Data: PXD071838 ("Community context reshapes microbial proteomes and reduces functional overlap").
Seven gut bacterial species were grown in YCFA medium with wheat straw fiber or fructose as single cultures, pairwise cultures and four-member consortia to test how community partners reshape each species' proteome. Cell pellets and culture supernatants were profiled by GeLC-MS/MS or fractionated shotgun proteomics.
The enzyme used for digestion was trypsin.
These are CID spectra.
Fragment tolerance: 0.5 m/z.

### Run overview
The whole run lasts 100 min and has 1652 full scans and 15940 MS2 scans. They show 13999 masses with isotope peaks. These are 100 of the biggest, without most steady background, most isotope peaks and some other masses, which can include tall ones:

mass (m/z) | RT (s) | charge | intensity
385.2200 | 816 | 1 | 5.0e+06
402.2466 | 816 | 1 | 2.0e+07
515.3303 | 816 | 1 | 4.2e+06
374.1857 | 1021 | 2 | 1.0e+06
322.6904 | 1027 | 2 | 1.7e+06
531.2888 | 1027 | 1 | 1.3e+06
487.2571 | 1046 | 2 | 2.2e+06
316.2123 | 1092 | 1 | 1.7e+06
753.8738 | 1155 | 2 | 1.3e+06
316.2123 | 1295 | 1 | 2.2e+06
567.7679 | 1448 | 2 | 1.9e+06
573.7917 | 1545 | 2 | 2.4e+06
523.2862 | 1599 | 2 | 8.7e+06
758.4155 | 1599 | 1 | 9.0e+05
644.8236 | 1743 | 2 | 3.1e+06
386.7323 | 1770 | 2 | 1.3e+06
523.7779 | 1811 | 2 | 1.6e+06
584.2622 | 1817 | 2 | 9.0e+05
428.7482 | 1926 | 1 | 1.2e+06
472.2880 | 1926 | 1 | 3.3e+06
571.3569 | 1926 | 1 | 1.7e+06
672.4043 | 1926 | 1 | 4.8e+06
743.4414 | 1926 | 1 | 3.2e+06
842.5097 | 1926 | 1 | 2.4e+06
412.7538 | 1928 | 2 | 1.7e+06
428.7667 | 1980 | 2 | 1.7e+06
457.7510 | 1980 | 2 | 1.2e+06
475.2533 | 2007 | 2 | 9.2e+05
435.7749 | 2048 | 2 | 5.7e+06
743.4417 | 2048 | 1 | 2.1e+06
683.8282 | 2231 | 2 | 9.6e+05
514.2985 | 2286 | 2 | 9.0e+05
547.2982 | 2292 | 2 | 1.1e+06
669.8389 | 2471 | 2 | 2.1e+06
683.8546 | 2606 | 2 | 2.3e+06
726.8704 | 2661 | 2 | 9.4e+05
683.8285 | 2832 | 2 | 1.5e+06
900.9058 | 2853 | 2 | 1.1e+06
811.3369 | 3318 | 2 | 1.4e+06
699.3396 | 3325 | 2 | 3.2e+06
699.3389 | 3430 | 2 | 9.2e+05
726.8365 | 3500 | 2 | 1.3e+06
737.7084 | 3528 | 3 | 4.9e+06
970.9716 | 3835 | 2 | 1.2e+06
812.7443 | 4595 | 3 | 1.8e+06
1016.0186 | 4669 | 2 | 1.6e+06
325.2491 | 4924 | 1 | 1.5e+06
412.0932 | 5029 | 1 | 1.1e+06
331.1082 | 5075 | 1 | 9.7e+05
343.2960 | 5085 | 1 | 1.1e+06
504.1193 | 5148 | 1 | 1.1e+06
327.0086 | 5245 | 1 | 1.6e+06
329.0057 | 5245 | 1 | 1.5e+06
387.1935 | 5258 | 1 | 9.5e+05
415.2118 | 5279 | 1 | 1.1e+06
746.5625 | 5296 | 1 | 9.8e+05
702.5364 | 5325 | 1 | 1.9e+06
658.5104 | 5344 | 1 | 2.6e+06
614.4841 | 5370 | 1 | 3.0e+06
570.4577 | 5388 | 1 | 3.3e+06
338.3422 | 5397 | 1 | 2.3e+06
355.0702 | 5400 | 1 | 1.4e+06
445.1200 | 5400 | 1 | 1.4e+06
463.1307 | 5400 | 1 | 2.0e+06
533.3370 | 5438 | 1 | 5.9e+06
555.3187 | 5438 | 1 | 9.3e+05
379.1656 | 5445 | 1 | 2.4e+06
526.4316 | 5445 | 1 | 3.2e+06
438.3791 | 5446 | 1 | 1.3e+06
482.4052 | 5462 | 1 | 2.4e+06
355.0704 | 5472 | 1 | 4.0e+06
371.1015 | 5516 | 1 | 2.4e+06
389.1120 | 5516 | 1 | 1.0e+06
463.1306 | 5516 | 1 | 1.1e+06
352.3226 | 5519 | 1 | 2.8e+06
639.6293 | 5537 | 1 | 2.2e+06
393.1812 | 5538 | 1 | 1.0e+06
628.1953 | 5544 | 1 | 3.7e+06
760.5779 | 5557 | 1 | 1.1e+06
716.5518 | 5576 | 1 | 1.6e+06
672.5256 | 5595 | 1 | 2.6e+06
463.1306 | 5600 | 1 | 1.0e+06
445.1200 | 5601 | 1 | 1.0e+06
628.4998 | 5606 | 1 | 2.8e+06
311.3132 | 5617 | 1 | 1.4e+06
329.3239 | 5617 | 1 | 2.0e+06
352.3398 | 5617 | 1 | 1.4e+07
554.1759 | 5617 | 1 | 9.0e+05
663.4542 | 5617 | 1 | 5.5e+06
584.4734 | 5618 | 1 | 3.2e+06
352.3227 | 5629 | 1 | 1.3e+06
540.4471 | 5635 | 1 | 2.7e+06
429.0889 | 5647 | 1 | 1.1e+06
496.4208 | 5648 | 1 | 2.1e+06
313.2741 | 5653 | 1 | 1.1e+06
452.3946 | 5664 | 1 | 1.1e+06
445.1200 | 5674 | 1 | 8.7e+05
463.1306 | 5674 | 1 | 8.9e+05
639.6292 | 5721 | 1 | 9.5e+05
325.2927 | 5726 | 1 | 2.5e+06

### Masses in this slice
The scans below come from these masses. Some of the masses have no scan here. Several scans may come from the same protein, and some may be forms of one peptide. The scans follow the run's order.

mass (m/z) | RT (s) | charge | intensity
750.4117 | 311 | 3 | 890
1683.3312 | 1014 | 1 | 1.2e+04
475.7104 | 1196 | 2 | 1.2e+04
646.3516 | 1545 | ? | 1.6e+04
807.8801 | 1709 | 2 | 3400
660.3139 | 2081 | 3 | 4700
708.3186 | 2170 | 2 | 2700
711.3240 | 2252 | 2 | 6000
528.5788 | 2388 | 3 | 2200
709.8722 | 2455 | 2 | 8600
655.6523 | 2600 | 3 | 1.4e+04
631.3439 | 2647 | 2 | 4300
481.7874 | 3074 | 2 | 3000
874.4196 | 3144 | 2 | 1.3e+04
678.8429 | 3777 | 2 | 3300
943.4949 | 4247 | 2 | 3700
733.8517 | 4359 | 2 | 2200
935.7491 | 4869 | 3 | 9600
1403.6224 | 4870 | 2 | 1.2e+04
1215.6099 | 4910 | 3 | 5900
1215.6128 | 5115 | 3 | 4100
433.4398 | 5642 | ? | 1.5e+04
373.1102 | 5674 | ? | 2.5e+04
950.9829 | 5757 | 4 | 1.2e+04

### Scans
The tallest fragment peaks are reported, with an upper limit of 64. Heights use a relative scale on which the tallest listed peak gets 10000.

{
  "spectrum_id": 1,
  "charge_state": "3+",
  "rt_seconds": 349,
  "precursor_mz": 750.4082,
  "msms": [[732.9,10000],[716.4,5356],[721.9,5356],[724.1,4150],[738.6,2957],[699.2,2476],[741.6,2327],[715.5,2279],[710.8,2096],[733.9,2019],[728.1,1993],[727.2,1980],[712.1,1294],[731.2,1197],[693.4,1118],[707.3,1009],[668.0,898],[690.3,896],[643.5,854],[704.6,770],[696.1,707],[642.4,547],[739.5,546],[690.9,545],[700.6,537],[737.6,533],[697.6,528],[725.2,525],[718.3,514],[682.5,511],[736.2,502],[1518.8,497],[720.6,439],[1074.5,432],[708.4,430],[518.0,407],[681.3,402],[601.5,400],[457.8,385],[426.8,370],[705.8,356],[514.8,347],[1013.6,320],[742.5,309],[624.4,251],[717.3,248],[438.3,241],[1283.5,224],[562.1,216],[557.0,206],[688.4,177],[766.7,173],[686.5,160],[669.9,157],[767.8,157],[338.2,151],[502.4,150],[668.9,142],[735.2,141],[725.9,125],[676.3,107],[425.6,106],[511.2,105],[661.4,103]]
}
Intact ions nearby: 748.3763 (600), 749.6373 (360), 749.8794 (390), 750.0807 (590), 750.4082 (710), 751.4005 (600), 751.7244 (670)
Likeliest peptide: not identified

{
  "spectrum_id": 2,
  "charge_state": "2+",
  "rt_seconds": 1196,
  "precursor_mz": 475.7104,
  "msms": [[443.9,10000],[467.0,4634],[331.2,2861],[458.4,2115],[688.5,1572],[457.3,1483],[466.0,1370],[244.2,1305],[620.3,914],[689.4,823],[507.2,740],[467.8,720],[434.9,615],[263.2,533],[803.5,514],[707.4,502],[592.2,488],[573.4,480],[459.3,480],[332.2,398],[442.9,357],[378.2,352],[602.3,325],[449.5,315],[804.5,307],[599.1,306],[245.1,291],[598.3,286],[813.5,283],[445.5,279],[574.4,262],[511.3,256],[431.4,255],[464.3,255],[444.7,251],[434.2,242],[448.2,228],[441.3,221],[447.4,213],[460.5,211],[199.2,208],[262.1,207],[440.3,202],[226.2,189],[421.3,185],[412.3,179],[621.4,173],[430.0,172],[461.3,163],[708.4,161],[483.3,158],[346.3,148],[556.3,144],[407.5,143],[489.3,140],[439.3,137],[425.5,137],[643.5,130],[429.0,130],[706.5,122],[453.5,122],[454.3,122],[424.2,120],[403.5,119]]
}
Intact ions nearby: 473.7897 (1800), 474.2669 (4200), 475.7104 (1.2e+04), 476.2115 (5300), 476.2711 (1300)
Likeliest peptide: M[Oxidation]DDEISPK
Confidence: near certain
Source protein: Putative negative regulator of RcsB-dependent stress response (SAMN02745229_03738, A0A1M6EJB8, Butyrivibrio fibrisolvens)
Matched peaks: y_2 (244.2), y_3 (331.2), y_5 (573.4), y_6 (688.5), y_7 (803.5), b_2 (263.2), b_3 (378.2), b_4 (507.2), b_5 (620.3), b_6 (707.4), b_5-H2O (602.3), p-H2O++ (467.0), b_5 isotope (621.4), y_6 isotope (689.4), b_6 isotope (708.4)

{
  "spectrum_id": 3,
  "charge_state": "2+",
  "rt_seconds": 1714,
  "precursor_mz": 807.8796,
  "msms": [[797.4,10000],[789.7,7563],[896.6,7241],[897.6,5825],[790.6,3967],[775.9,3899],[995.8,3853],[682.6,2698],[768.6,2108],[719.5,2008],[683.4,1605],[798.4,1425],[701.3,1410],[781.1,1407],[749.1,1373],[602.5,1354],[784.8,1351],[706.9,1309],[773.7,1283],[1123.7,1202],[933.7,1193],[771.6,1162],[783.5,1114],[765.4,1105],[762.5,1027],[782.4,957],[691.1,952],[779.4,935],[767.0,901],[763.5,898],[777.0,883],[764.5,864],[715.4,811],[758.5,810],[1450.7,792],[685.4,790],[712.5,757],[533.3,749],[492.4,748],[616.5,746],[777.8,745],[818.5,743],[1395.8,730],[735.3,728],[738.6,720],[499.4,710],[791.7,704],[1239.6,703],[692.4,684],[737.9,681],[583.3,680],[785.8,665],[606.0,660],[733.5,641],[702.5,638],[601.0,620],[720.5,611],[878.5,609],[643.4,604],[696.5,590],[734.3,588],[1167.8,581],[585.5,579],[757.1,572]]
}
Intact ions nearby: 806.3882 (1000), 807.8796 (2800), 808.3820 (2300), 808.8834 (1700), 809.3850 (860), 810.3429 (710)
Likeliest peptide: TTSSDQVVDSM[Oxidation]STIK
Confidence: near certain
Source protein: D-alanyl-lipoteichoic acid acyltransferase DltB, MBOAT superfamily (SAMN02745229_01362, A0A1M5XVX1, Butyrivibrio fibrisolvens)
Matched peaks: y_6 (682.6), y_7 (797.4), y_8 (896.6), y_9 (995.8), y_10 (1123.7), y_13++ (706.9), b_5 (492.4), b_7 (719.5), b_8 (818.5), b_9 (933.7), b_11 (1167.8), y_8-H2O (878.5), y_13-NH3 (1395.8), b_6-H2O (602.5), b_7-H2O (701.3), b_14-H2O (1450.7), b_7 isotope (720.5), y_7 isotope (798.4)

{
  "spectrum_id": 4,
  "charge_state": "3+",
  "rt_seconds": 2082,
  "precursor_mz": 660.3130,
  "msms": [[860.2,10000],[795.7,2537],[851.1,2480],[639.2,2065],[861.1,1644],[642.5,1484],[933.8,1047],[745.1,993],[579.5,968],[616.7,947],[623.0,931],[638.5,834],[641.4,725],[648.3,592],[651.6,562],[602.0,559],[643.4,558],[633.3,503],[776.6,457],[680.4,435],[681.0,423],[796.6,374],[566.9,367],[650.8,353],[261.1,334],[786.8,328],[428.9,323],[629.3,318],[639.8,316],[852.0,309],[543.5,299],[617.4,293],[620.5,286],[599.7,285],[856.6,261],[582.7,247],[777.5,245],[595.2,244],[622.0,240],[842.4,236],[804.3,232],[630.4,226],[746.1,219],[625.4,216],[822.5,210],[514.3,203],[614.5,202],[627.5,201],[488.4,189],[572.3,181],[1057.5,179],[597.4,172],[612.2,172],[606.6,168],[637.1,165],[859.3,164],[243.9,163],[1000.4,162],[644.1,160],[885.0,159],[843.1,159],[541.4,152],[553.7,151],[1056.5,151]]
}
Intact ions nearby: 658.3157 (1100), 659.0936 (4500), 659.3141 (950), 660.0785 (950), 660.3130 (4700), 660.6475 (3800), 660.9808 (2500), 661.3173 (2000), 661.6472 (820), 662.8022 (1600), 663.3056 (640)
Likeliest peptide: LM[Oxidation]ETESDVSDRPDVIEK
Confidence: near certain
Source protein: ATP-binding cassette, subfamily B (SAMN02745229_04103, A0A1M6GK23, Butyrivibrio fibrisolvens)
Matched peaks: y_7 (856.6), y_10++ (579.5), y_13++ (745.1), y_15++ (860.2), y_16++ (933.8), y_16+++ (623.0), b_2 (261.1), b_7 (822.5), y_15-H2O++ (851.1), b_7-H2O (804.3), y_14++ or b_14++ (795.7)

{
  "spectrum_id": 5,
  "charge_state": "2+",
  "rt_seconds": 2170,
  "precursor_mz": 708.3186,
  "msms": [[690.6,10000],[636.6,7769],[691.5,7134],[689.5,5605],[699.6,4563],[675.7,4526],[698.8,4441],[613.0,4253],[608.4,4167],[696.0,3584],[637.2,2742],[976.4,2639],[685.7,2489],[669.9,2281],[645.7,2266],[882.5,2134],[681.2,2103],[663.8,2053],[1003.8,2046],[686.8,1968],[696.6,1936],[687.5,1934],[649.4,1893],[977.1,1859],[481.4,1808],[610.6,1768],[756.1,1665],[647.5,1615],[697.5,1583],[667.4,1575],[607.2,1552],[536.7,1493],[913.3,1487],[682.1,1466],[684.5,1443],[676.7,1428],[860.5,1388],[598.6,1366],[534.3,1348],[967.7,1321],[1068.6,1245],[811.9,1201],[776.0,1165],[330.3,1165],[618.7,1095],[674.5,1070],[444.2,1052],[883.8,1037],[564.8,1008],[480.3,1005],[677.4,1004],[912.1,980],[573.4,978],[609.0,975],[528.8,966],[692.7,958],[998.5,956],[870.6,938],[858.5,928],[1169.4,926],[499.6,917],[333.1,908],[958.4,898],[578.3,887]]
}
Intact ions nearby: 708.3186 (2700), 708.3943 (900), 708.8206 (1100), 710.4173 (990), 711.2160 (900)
Likeliest peptide: no confident match

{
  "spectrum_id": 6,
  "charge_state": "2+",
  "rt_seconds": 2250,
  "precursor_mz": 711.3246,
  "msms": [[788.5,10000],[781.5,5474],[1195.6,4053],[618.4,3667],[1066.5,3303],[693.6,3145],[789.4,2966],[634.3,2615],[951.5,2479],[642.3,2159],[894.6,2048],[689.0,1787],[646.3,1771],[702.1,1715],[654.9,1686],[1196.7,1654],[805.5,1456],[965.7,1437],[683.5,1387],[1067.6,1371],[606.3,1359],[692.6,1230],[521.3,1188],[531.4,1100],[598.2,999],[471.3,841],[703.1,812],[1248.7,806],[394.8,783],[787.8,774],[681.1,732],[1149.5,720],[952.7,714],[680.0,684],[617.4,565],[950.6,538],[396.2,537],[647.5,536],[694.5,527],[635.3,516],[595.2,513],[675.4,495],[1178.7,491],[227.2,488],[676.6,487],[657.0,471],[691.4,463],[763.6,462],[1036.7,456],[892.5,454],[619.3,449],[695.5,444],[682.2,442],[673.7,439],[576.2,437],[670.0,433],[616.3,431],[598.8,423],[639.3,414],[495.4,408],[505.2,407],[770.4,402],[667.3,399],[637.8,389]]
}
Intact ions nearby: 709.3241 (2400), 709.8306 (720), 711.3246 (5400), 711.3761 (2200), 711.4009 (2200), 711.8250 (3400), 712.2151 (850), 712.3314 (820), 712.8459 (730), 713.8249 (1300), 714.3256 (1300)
Likeliest peptide: ILEDYPDNEDAK
Confidence: near certain
Source protein: Putative negative regulator of RcsB-dependent stress response (SAMN02745229_03738, A0A1M6EJB8, Butyrivibrio fibrisolvens)
Matched peaks: y_6 (691.4), y_7 (788.5), y_7++ (394.8), y_8 (951.5), y_9 (1066.5), y_10 (1195.6), y_10++ (598.2), y_11++ (654.9), b_2 (227.2), b_4 (471.3), b_5 (634.3), y_7-H2O (770.4), b_5-H2O (616.3), b_5-NH3 (617.4), b_5 isotope (635.3), y_7 isotope (789.4), y_8 isotope (952.7), y_9 isotope (1067.6), y_10 isotope (1196.7)

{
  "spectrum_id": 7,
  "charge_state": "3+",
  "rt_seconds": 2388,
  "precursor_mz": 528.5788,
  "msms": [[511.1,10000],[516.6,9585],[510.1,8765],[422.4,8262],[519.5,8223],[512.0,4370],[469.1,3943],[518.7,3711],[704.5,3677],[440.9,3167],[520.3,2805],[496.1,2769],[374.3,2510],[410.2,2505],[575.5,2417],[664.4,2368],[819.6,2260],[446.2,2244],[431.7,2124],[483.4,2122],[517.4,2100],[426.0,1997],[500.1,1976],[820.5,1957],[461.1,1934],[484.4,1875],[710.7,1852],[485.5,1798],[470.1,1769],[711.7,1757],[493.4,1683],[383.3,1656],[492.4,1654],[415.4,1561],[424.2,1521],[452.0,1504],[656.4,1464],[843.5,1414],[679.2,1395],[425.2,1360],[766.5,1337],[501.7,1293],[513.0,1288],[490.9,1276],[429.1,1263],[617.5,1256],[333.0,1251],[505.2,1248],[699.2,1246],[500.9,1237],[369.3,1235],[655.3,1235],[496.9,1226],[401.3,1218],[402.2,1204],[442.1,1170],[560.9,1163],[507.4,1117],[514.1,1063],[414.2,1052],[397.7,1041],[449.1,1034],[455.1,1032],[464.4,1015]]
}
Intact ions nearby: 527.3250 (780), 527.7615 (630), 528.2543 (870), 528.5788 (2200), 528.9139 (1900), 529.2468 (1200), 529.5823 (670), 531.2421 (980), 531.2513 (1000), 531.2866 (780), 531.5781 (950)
Likeliest peptide: YGKEDATDEEIWK
Confidence: near certain
Source protein: ATP-binding cassette, subfamily B (SAMN02745229_04103, A0A1M6GK23, Butyrivibrio fibrisolvens)
Matched peaks: y_4 (575.5), y_5 (704.5), y_6 (819.6), y_7++ (461.1), b_6 (664.4), b_6++ (333.0), b_7++ (383.3), b_8++ (440.9)

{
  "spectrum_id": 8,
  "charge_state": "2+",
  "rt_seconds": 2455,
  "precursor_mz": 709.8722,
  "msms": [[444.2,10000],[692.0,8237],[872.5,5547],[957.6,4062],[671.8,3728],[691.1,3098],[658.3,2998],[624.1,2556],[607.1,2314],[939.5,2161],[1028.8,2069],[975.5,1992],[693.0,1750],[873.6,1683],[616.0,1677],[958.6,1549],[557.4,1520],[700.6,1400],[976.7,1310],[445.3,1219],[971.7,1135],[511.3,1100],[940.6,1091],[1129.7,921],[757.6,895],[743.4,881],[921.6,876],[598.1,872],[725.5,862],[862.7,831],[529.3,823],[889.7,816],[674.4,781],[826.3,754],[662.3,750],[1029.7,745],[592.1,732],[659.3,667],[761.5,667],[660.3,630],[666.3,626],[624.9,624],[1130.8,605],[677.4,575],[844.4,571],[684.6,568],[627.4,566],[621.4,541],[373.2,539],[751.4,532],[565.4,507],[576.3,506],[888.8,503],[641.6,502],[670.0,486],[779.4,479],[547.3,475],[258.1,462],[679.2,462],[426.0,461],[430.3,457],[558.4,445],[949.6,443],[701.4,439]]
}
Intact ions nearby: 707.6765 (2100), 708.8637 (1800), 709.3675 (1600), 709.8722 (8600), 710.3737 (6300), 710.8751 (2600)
Likeliest peptide: TSTTGVDVTIPAEK
Confidence: near certain
Source protein: DUF1680 family protein (SAMN02745229_03546, A0A1M6DJG9, Butyrivibrio fibrisolvens)
Matched peaks: y_4 (444.2), y_5 (557.4), y_6 (658.3), y_7 (757.6), y_8 (872.5), y_9 (971.7), y_10 (1028.8), y_11 (1129.7), y_11++ (565.4), y_12++ (616.0), b_6 (547.3), b_7 (662.3), b_8 (761.5), b_9 (862.7), b_10 (975.5), y_2-H2O (258.1), y_12-H2O++ (607.1), b_4-H2O (373.2), b_5-H2O (430.3), b_6-H2O (529.3), b_8-H2O (743.4), b_9-H2O (844.4), b_10-H2O (957.6), y_4 isotope (445.3), y_5 isotope (558.4), y_6 isotope (659.3), y_8 isotope (873.6), b_10-H2O isotope (958.6), b_10 isotope (976.7), y_10 isotope (1029.7), y_11 isotope (1130.8)

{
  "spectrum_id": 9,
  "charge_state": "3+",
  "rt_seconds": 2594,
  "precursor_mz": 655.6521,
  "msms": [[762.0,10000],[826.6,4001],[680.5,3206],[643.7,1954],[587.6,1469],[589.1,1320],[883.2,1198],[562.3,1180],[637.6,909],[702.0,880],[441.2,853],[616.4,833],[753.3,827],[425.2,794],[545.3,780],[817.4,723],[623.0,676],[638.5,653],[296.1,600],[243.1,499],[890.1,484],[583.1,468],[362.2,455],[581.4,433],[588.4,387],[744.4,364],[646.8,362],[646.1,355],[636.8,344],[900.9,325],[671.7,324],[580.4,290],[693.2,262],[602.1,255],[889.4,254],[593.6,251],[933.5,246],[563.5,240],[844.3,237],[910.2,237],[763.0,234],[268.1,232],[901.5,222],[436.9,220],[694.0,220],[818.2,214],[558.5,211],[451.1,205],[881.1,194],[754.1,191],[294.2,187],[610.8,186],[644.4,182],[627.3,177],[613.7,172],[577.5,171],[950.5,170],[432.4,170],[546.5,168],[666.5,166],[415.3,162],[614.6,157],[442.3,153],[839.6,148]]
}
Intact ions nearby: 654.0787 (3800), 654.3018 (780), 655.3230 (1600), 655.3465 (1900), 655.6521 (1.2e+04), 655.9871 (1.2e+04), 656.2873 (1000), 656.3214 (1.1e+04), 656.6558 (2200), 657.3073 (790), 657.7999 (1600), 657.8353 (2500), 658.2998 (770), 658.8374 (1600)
Likeliest peptide: EALEYDEENKQALDGIK
Confidence: near certain
Source protein: Putative negative regulator of RcsB-dependent stress response (SAMN02745229_03738, A0A1M6EJB8, Butyrivibrio fibrisolvens)
Matched peaks: y_5 (545.3), y_6 (616.4), y_7 (744.4), y_8++ (436.9), y_10++ (558.5), y_11++ (623.0), y_12++ (680.5), y_13++ (762.0), y_14++ (826.6), y_15++ (883.2), y_15+++ (589.1), y_2-NH3 (243.1), b_3-H2O (296.1), b_4-H2O (425.2), b_12-H2O++ (702.0), y_13-H2O++ or y_13-NH3++ (753.3), y_5 isotope (546.5)

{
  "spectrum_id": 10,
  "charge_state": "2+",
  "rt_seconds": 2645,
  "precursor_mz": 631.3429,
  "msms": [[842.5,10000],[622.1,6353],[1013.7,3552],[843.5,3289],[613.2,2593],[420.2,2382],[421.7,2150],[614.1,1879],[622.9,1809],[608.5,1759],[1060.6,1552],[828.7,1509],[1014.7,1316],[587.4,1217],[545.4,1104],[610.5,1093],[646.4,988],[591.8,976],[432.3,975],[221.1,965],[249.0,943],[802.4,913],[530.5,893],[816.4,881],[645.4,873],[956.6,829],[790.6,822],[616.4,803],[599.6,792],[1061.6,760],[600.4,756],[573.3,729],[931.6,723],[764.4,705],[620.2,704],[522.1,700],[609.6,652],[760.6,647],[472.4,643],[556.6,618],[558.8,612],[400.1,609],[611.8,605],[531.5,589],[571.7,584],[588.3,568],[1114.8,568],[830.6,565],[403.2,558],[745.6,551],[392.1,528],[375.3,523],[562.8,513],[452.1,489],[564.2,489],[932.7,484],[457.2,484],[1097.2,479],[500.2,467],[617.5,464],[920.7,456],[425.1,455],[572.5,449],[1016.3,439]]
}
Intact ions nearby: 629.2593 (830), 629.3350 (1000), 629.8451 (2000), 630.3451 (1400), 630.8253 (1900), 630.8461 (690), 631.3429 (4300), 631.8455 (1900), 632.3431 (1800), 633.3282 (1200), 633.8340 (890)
Likeliest peptide: FTGNPEALTLAK
Confidence: near certain
Source protein: DUF1680 family protein (SAMN02745229_03546, A0A1M6DJG9, Butyrivibrio fibrisolvens)
Matched peaks: y_4 (432.3), y_5 (545.4), y_6 (616.4), y_7 (745.6), y_8 (842.5), y_8++ (421.7), y_9 (956.6), y_10 (1013.7), b_2 (249.0), b_4 (420.2), b_6 (646.4), b_8 (830.6), b_9 (931.6), b_4-NH3 (403.2), b_5-NH3 (500.2), a_2 (221.1), a_4 (392.1), a_8 (802.4), p-H2O++ (622.1), y_8 isotope (843.5), b_9 isotope (932.7), y_10 isotope (1014.7)

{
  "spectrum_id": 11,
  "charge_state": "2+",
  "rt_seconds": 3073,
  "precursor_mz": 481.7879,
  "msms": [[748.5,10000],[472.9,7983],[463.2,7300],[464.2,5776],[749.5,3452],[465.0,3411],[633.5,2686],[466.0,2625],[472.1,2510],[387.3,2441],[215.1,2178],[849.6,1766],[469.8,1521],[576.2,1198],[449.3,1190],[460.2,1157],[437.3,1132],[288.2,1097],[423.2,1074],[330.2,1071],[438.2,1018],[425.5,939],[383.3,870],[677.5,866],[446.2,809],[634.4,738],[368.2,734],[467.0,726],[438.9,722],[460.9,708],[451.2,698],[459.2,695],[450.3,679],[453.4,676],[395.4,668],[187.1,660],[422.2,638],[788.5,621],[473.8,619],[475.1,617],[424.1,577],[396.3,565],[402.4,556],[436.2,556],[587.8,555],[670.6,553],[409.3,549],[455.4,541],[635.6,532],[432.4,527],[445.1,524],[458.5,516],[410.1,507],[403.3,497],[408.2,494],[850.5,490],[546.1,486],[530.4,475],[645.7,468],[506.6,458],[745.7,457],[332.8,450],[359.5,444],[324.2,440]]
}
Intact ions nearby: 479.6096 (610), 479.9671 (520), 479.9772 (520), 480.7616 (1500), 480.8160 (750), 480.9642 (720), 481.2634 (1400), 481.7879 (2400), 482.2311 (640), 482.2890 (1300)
Likeliest peptide: ITDFVVIR
Confidence: near certain
Source protein: DUF1680 family protein (SAMN02745229_03546, A0A1M6DJG9, Butyrivibrio fibrisolvens)
Matched peaks: y_2 (288.2), y_3 (387.3), y_5 (633.5), y_6 (748.5), y_7 (849.6), y_7++ (425.5), b_2 (215.1), b_3 (330.2), b_5 (576.2), b_7 (788.5), b_4-H2O (459.2), a_2 (187.1), p-H2O++ (472.9), y_5 isotope (634.4), y_6 isotope (749.5), y_7 isotope (850.5)

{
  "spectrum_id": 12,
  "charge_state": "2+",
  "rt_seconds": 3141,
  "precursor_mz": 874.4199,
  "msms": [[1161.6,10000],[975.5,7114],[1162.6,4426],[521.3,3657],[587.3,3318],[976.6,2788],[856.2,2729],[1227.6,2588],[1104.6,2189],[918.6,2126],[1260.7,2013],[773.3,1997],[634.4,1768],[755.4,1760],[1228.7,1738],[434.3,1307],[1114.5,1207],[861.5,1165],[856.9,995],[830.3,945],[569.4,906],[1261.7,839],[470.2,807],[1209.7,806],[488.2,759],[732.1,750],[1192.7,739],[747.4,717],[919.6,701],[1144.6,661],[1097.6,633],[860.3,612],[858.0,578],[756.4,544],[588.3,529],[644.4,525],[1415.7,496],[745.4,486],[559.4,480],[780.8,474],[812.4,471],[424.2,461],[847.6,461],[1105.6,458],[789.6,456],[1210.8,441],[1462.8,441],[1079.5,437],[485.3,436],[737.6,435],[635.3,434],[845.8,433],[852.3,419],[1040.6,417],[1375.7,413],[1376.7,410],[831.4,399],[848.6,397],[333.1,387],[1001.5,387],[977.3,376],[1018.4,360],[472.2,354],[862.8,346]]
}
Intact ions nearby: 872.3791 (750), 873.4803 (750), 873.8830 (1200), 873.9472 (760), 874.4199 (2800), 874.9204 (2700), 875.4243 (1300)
Likeliest peptide: GLDSDVGEGGNLLSTGEK
Confidence: near certain
Source protein: ATP-binding cassette, subfamily B (SAMN02745229_04103, A0A1M6GK23, Butyrivibrio fibrisolvens)
Matched peaks: y_3 (333.1), y_4 (434.3), y_5 (521.3), y_6 (634.4), y_7 (747.4), y_8 (861.5), y_9 (918.6), y_10 (975.5), y_11 (1104.6), y_12 (1161.6), y_13 (1260.7), y_14 (1375.7), y_15 (1462.8), y_15++ (732.1), y_16++ (789.6), b_5 (488.2), b_6 (587.3), b_7 (644.4), b_8 (773.3), b_9 (830.3), b_11 (1001.5), b_12 (1114.5), b_13 (1227.6), b_15 (1415.7), y_12-NH3 (1144.6), b_5-H2O (470.2), b_6-H2O (569.4), b_8-H2O (755.4), b_9-H2O (812.4), b_12-NH3 (1097.6), b_13-H2O (1209.7), a_6 (559.4), a_8 (745.4), b_6 isotope (588.3), y_6 isotope (635.3), b_8-H2O isotope (756.4), b_9 isotope (831.4), y_9 isotope (919.6), y_10 isotope (976.6), y_11 isotope (1105.6), y_12 isotope (1162.6), b_13-H2O isotope (1210.8), b_13 isotope (1228.7), y_13 isotope (1261.7), y_14 isotope (1376.7)

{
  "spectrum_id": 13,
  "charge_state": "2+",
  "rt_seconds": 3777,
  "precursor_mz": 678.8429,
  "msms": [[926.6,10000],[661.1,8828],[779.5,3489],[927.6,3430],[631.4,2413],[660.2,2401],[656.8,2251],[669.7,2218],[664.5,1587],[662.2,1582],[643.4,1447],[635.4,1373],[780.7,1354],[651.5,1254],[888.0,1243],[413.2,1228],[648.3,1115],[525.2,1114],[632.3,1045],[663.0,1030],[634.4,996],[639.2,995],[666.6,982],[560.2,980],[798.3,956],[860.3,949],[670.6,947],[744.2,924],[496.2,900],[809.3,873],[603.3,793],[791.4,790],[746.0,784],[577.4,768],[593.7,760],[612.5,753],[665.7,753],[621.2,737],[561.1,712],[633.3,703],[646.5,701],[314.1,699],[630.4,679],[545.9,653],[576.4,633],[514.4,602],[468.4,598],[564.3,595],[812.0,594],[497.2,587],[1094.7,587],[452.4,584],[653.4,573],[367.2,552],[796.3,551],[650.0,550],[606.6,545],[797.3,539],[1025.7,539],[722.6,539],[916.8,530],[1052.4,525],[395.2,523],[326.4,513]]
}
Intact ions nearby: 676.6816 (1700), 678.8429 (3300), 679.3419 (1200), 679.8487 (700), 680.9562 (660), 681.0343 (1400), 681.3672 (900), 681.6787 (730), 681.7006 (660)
Likeliest peptide: ETTVFDYNVLR
Confidence: very likely
Source protein: DNA gyrase subunit B (gyrB, A0A1M6C550, Butyrivibrio fibrisolvens)
Matched peaks: y_5 (664.5), y_6 (779.5), y_7 (926.6), y_8 (1025.7), b_3-H2O (314.1), b_4-H2O (413.2), b_5-H2O (560.2), b_9-NH3 (1052.4), y_6 isotope (780.7), y_7 isotope (927.6)

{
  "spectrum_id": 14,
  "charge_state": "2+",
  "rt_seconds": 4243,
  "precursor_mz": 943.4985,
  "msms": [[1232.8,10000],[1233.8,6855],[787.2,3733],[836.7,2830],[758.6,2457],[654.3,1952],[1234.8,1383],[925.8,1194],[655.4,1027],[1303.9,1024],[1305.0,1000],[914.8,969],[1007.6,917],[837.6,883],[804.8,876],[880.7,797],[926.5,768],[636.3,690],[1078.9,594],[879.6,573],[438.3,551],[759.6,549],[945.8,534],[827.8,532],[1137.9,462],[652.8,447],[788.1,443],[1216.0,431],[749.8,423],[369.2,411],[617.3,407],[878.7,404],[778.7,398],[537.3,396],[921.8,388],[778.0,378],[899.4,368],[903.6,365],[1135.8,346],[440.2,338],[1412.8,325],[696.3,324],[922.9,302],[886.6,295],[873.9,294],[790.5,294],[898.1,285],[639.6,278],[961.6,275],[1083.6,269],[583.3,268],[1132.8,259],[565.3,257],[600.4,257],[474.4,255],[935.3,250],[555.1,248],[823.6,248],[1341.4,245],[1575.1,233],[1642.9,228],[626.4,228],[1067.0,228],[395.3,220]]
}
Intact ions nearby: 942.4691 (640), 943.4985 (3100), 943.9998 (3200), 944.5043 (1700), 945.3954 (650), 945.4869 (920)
Likeliest peptide: VDVGPDAPGAGFSEITLIK
Confidence: near certain
Source protein: Alpha-galactosidase (SAMN02745229_02942, A0A1M6AEP8, Butyrivibrio fibrisolvens)
Matched peaks: y_4 (474.4), y_9 (1007.6), y_10 (1078.9), y_11 (1135.8), y_12 (1232.8), y_13 (1303.9), y_15++ (758.6), y_16++ (787.2), y_17++ (836.7), b_6 (583.3), b_7 (654.3), b_10 (879.6), b_12 (1083.6), b_15 (1412.8), b_6-H2O (565.3), b_7-H2O (636.3), b_9-H2O (790.5), a_7 (626.4), b_7 isotope (655.4), y_12 isotope (1233.8), y_13 isotope (1305.0)

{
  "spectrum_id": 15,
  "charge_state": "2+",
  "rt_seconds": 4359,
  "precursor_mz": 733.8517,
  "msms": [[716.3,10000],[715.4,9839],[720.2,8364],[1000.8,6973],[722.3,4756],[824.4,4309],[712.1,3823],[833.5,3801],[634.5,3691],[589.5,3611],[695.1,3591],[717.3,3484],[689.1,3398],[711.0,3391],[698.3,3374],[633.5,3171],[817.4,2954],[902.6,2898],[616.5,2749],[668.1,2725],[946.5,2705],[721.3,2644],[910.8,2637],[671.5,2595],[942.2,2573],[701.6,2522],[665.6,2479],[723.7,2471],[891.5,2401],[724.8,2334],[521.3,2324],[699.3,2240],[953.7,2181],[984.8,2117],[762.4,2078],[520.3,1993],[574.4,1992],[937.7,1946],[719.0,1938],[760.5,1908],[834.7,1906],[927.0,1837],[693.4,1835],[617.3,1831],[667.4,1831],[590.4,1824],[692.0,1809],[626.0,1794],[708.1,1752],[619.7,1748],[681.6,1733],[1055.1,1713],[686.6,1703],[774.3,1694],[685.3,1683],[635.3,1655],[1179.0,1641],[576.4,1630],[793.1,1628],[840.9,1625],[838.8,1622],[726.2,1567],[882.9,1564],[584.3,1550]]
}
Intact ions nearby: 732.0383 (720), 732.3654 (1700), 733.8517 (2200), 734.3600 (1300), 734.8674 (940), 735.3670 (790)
Likeliest peptide: ELDYLLSIDDDR
Confidence: very likely
Source protein: DUF1680 family protein (SAMN02745229_03546, A0A1M6DJG9, Butyrivibrio fibrisolvens)
Matched peaks: y_4 (520.3), y_5 (633.5), y_6 (720.2), y_7 (833.5), y_8 (946.5), b_4 (521.3), b_5 (634.5), b_5 isotope (635.3), y_6 isotope (721.3)

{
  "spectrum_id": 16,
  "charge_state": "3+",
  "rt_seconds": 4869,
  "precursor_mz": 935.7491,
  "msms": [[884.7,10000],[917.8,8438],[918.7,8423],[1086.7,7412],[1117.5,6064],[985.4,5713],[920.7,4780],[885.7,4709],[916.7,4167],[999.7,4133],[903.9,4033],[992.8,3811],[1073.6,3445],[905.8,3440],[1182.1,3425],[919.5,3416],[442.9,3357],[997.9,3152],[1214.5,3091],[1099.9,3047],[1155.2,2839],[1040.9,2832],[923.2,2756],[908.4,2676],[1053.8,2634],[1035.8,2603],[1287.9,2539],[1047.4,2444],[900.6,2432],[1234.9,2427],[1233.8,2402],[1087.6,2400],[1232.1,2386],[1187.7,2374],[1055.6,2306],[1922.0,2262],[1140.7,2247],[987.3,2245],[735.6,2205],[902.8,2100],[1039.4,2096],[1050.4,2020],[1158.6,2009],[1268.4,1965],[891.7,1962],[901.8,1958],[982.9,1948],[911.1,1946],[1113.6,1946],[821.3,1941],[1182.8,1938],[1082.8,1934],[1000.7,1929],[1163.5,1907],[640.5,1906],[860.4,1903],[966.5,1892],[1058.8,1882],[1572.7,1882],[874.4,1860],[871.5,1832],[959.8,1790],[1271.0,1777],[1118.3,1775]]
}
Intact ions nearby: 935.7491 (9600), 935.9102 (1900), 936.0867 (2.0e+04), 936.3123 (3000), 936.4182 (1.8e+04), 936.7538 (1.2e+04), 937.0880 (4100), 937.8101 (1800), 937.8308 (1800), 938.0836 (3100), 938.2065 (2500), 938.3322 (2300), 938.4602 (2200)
Likeliest peptide: IETVEYSDPFEDFFSDPFGGFFGR
Confidence: very likely
Source protein: Type I deoxyribonuclease HsdR (PRMUPPPA20_15530, A0AA37I2Q7, Xylanibacter ruminicola)
Matched peaks: y_6 (640.5), y_8 (884.7), y_8++ (442.9), y_9 (999.7), y_10 (1086.7), y_11 (1233.8), y_17++ (992.8), y_19++ (1117.5), y_20++ (1182.1), b_6 (735.6), b_13 (1572.7), b_14++ (860.4), b_15++ (903.9), b_16 (1922.0), b_20++ (1140.7), b_21++ (1214.5), b_22++ (1287.9), y_8 isotope (885.7), y_9 isotope (1000.7), y_10 isotope (1087.6)

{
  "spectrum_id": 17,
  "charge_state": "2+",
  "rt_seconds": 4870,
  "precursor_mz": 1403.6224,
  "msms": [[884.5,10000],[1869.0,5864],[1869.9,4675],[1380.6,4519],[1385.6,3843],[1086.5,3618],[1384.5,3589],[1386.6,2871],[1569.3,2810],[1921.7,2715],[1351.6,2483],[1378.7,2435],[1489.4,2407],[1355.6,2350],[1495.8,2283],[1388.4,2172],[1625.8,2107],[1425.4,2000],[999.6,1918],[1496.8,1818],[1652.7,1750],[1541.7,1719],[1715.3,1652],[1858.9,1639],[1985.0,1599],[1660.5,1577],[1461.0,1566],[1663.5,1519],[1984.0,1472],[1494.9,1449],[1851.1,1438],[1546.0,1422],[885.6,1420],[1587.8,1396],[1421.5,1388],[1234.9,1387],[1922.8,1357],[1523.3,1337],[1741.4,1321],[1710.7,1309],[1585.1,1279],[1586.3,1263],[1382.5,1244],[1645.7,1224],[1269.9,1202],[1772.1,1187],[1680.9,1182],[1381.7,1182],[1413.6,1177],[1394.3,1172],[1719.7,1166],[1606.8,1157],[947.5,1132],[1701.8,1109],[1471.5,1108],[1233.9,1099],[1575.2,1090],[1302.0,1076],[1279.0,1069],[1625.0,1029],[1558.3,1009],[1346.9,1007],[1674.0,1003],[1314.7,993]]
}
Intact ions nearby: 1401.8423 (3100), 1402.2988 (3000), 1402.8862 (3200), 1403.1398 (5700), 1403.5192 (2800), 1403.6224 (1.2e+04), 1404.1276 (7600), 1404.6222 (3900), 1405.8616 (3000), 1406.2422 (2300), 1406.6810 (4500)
Likeliest peptide: IETVEYSDPFEDFFSDPFGGFFGR isolated at M+1
Confidence: very likely
Source protein: Type I deoxyribonuclease HsdR (PRMUPPPA20_15530, A0AA37I2Q7, Xylanibacter ruminicola)
Matched peaks: y_8 (884.5), y_9 (999.6), y_10 (1086.5), y_12 (1380.6), y_13 (1495.8), y_16 (1869.0), y_17 (1984.0), y_23++ (1346.9), b_14 (1719.7), b_16 (1921.7), b_14-H2O (1701.8), p-H2O++ (1394.3), y_8 isotope (885.6), y_12 isotope (1381.7), y_13 isotope (1496.8), y_16 isotope (1869.9), b_16 isotope (1922.8), y_17 isotope (1985.0)

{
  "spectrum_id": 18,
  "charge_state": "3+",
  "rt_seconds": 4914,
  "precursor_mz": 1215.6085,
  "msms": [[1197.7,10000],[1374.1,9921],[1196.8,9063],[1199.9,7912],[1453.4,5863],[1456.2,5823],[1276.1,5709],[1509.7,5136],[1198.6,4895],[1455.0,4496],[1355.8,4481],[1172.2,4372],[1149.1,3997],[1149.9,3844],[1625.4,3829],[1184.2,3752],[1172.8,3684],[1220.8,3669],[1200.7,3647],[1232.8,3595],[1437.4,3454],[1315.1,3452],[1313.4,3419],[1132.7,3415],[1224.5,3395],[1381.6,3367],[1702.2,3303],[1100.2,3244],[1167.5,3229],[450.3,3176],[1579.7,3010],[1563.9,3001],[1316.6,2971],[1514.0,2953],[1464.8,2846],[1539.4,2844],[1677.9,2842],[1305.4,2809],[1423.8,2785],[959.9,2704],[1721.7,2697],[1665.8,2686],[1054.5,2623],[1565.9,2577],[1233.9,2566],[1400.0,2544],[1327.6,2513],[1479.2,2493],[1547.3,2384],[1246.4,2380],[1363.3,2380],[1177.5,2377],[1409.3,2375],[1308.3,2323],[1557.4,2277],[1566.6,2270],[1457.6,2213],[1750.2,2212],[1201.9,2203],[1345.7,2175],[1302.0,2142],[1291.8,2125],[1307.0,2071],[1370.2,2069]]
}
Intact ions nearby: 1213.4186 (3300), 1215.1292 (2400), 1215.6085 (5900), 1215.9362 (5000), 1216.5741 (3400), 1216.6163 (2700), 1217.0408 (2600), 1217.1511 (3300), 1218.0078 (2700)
Likeliest peptide: AAAGSGVIISADGYIVTN[Deamidated]NHVVDGADELTVSLNEGSK
Confidence: long shot
Next best: AAAGSGVIISADGYIVTNN[Deamidated]HVVDGADELTVSLNEGSK [long shot]; AAAGSGVIISADGYIVTNNHVVDGADELTVSLN[Deamidated]EGSK [long shot]
Source protein: Type I deoxyribonuclease HsdR (PRMUPPPA20_15530, A0AA37I2Q7, Xylanibacter ruminicola), if the peptide is right
Matched peaks (first sequence): y_12 (1291.8), y_25++ (1316.6), y_26++ (1374.1), y_28++ (1453.4), y_29++ (1509.7), b_25++ (1177.5), b_30++ (1456.2), b_34++ (1677.9), b_36++ (1750.2), y_13-NH3 (1345.7), y_30-H2O++ (1557.4), b_32-H2O++ (1547.3)

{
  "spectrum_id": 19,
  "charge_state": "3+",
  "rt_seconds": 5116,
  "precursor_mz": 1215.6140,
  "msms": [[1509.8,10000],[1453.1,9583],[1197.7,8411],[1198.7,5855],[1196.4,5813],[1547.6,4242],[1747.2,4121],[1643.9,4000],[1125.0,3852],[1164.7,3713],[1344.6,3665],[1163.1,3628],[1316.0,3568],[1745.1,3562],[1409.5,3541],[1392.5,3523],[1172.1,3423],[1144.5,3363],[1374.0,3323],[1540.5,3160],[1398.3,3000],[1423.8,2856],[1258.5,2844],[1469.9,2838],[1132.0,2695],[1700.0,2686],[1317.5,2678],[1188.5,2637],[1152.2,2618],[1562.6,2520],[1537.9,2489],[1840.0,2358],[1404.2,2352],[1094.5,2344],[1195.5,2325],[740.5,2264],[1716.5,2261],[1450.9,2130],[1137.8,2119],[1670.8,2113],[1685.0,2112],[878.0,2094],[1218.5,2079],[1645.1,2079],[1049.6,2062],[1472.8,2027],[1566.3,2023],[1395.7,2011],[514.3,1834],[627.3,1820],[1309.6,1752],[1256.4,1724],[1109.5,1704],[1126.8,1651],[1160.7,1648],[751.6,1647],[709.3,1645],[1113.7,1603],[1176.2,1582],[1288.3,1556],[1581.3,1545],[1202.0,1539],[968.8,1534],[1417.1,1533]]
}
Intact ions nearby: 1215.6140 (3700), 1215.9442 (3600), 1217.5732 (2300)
Likeliest peptide: AAAGSGVIISADGYIVTN[Deamidated]NHVVDGADELTVSLNEGSK
Confidence: long shot
Next best: AAAGSGVIISADGYIVTNN[Deamidated]HVVDGADELTVSLNEGSK [long shot]; AAAGSGVIISADGYIVTNNHVVDGADELTVSLNEGSK isolated at M+1 [long shot]; AAAGSGVIISADGYIVTNNHVVDGADELTVSLN[Deamidated]EGSK [long shot]
The extra dalton could be deamidation or an isotope peak.
Source protein: Type I deoxyribonuclease HsdR (PRMUPPPA20_15530, A0AA37I2Q7, Xylanibacter ruminicola)
Matched peaks (first sequence): y_24++ (1288.3), y_26++ (1374.0), y_27++ (1409.5), y_28++ (1453.1), y_29++ (1509.8), y_30++ (1566.3), y_34++ (1716.5), y_34+++ (1144.5), b_7 (514.3), b_8 (627.3), b_9 (740.5), b_23++ (1113.7)

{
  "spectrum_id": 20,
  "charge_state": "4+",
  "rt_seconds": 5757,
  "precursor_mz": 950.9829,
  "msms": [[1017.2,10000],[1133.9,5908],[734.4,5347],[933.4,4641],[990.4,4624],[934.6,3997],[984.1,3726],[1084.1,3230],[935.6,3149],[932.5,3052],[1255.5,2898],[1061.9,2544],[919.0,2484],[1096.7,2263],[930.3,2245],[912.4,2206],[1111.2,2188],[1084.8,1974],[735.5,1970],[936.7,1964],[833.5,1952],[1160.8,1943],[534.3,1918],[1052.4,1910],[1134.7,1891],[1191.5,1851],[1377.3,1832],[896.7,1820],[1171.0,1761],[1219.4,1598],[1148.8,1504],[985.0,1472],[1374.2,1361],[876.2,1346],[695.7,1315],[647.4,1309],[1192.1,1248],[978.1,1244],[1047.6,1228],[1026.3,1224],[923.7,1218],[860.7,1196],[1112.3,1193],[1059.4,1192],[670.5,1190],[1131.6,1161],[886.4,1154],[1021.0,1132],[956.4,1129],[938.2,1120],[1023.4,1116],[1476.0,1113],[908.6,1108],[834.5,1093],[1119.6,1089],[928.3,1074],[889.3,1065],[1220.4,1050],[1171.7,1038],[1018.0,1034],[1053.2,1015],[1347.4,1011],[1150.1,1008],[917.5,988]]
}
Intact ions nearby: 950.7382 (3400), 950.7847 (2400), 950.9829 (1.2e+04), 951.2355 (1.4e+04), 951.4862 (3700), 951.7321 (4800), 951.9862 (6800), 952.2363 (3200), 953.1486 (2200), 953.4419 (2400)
Likeliest peptide: RAAAGSGVIISADGYIVTNNHVVDGADELTVSLNEGSK isolated at M+1
Confidence: likely
Next best: RAAAGSGVIISADGYIVTNN[Deamidated]HVVDGADELTVSLNEGSK [long shot]; RAAAGSGVIISADGYIVTN[Deamidated]NHVVDGADELTVSLNEGSK [long shot]
The extra dalton could be deamidation or an isotope peak.
Source protein: Type I deoxyribonuclease HsdR (PRMUPPPA20_15530, A0AA37I2Q7, Xylanibacter ruminicola)
Matched peaks (first sequence): y_5 (534.3), y_6 (647.4), y_7 (734.4), y_8 (833.5), y_10 (1047.6), b_8 (670.5), b_10 (896.7), b_15++ (695.7), b_22++ (1084.1), b_23++ (1133.9), b_26++ (1255.5), b_28++ (1377.3), y_9-NH3 (917.5), y_7 isotope (735.5), y_8 isotope (834.5)

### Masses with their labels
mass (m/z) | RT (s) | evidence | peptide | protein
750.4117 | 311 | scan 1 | no label | -
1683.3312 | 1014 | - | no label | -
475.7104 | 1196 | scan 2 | M[Oxidation]DDEISPK | Putative negative regulator of RcsB-dependent stress response (A0A1M6EJB8)
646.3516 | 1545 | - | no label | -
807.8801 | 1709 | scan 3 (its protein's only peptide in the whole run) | TTSSDQVVDSM[Oxidation]STIK | D-alanyl-lipoteichoic acid acyltransferase DltB, MBOAT superfamily (A0A1M5XVX1) (rests on one peptide)
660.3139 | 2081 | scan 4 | LM[Oxidation]ETESDVSDRPDVIEK | ATP-binding cassette, subfamily B (A0A1M6GK23)
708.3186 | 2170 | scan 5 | no label | -
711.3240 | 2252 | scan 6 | ILEDYPDNEDAK | Putative negative regulator of RcsB-dependent stress response (A0A1M6EJB8)
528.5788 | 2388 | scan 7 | YGKEDATDEEIWK | ATP-binding cassette, subfamily B (A0A1M6GK23)
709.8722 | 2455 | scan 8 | TSTTGVDVTIPAEK | DUF1680 family protein (A0A1M6DJG9)
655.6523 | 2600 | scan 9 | EALEYDEENKQALDGIK | Putative negative regulator of RcsB-dependent stress response (A0A1M6EJB8)
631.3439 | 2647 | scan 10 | FTGNPEALTLAK | DUF1680 family protein (A0A1M6DJG9)
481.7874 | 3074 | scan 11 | ITDFVVIR | DUF1680 family protein (A0A1M6DJG9)
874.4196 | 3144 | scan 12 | GLDSDVGEGGNLLSTGEK | ATP-binding cassette, subfamily B (A0A1M6GK23)
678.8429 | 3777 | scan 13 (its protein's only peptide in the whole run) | ETTVFDYNVLR | gyrB (rests on one peptide)
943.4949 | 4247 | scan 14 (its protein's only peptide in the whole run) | VDVGPDAPGAGFSEITLIK | Alpha-galactosidase (A0A1M6AEP8) (rests on one peptide)
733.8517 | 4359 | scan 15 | ELDYLLSIDDDR | DUF1680 family protein (A0A1M6DJG9)
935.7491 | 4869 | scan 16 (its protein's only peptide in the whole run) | IETVEYSDPFEDFFSDPFGGFFGR | Type I deoxyribonuclease HsdR (A0AA37I2Q7) (rests on one peptide)
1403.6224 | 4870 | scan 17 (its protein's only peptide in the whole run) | IETVEYSDPFEDFFSDPFGGFFGR isolated at M+1 | Type I deoxyribonuclease HsdR (A0AA37I2Q7) (rests on one peptide)
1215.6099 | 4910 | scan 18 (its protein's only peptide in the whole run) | AAAGSGVIISADGYIVTN[Deamidated]NHVVDGADELTVSLNEGSK (only a guess) | Type I deoxyribonuclease HsdR (A0AA37I2Q7), if the peptide is right (rests on one peptide)
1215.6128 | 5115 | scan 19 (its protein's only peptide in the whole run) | AAAGSGVIISADGYIVTN[Deamidated]NHVVDGADELTVSLNEGSK (uncertain) | Type I deoxyribonuclease HsdR (A0AA37I2Q7) (rests on one peptide)
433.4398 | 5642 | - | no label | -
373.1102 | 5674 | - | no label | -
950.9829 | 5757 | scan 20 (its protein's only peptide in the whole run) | RAAAGSGVIISADGYIVTNNHVVDGADELTVSLNEGSK isolated at M+1 (uncertain) | Type I deoxyribonuclease HsdR (A0AA37I2Q7) (rests on one peptide)

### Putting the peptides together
- Scans 2, 6 and 9: 3 peptides of Putative negative regulator of RcsB-dependent stress response (SAMN02745229_03738, A0A1M6EJB8, Butyrivibrio fibrisolvens). These scans cover residues 161-177, 207-218 and 313-320 of its 572 residues.
- Scans 4, 7 and 12: 3 peptides of ATP-binding cassette, subfamily B (SAMN02745229_04103, A0A1M6GK23, Butyrivibrio fibrisolvens). These scans cover residues 330-346, 462-474 and 491-508 of its 617 residues.
- Scans 8, 10, 11 and 15: 4 peptides of DUF1680 family protein (SAMN02745229_03546, A0A1M6DJG9, Butyrivibrio fibrisolvens). These scans cover residues 30-41, 171-182, 555-568 and 791-798 of its 798 residues.
- Scans 16, 17, 19 and 20: 3 peptides of Type I deoxyribonuclease HsdR (PRMUPPPA20_15530, A0AA37I2Q7, Xylanibacter ruminicola). These scans cover residues 77-100 and 117-154 of its 501 residues. Scan 18 may belong here too.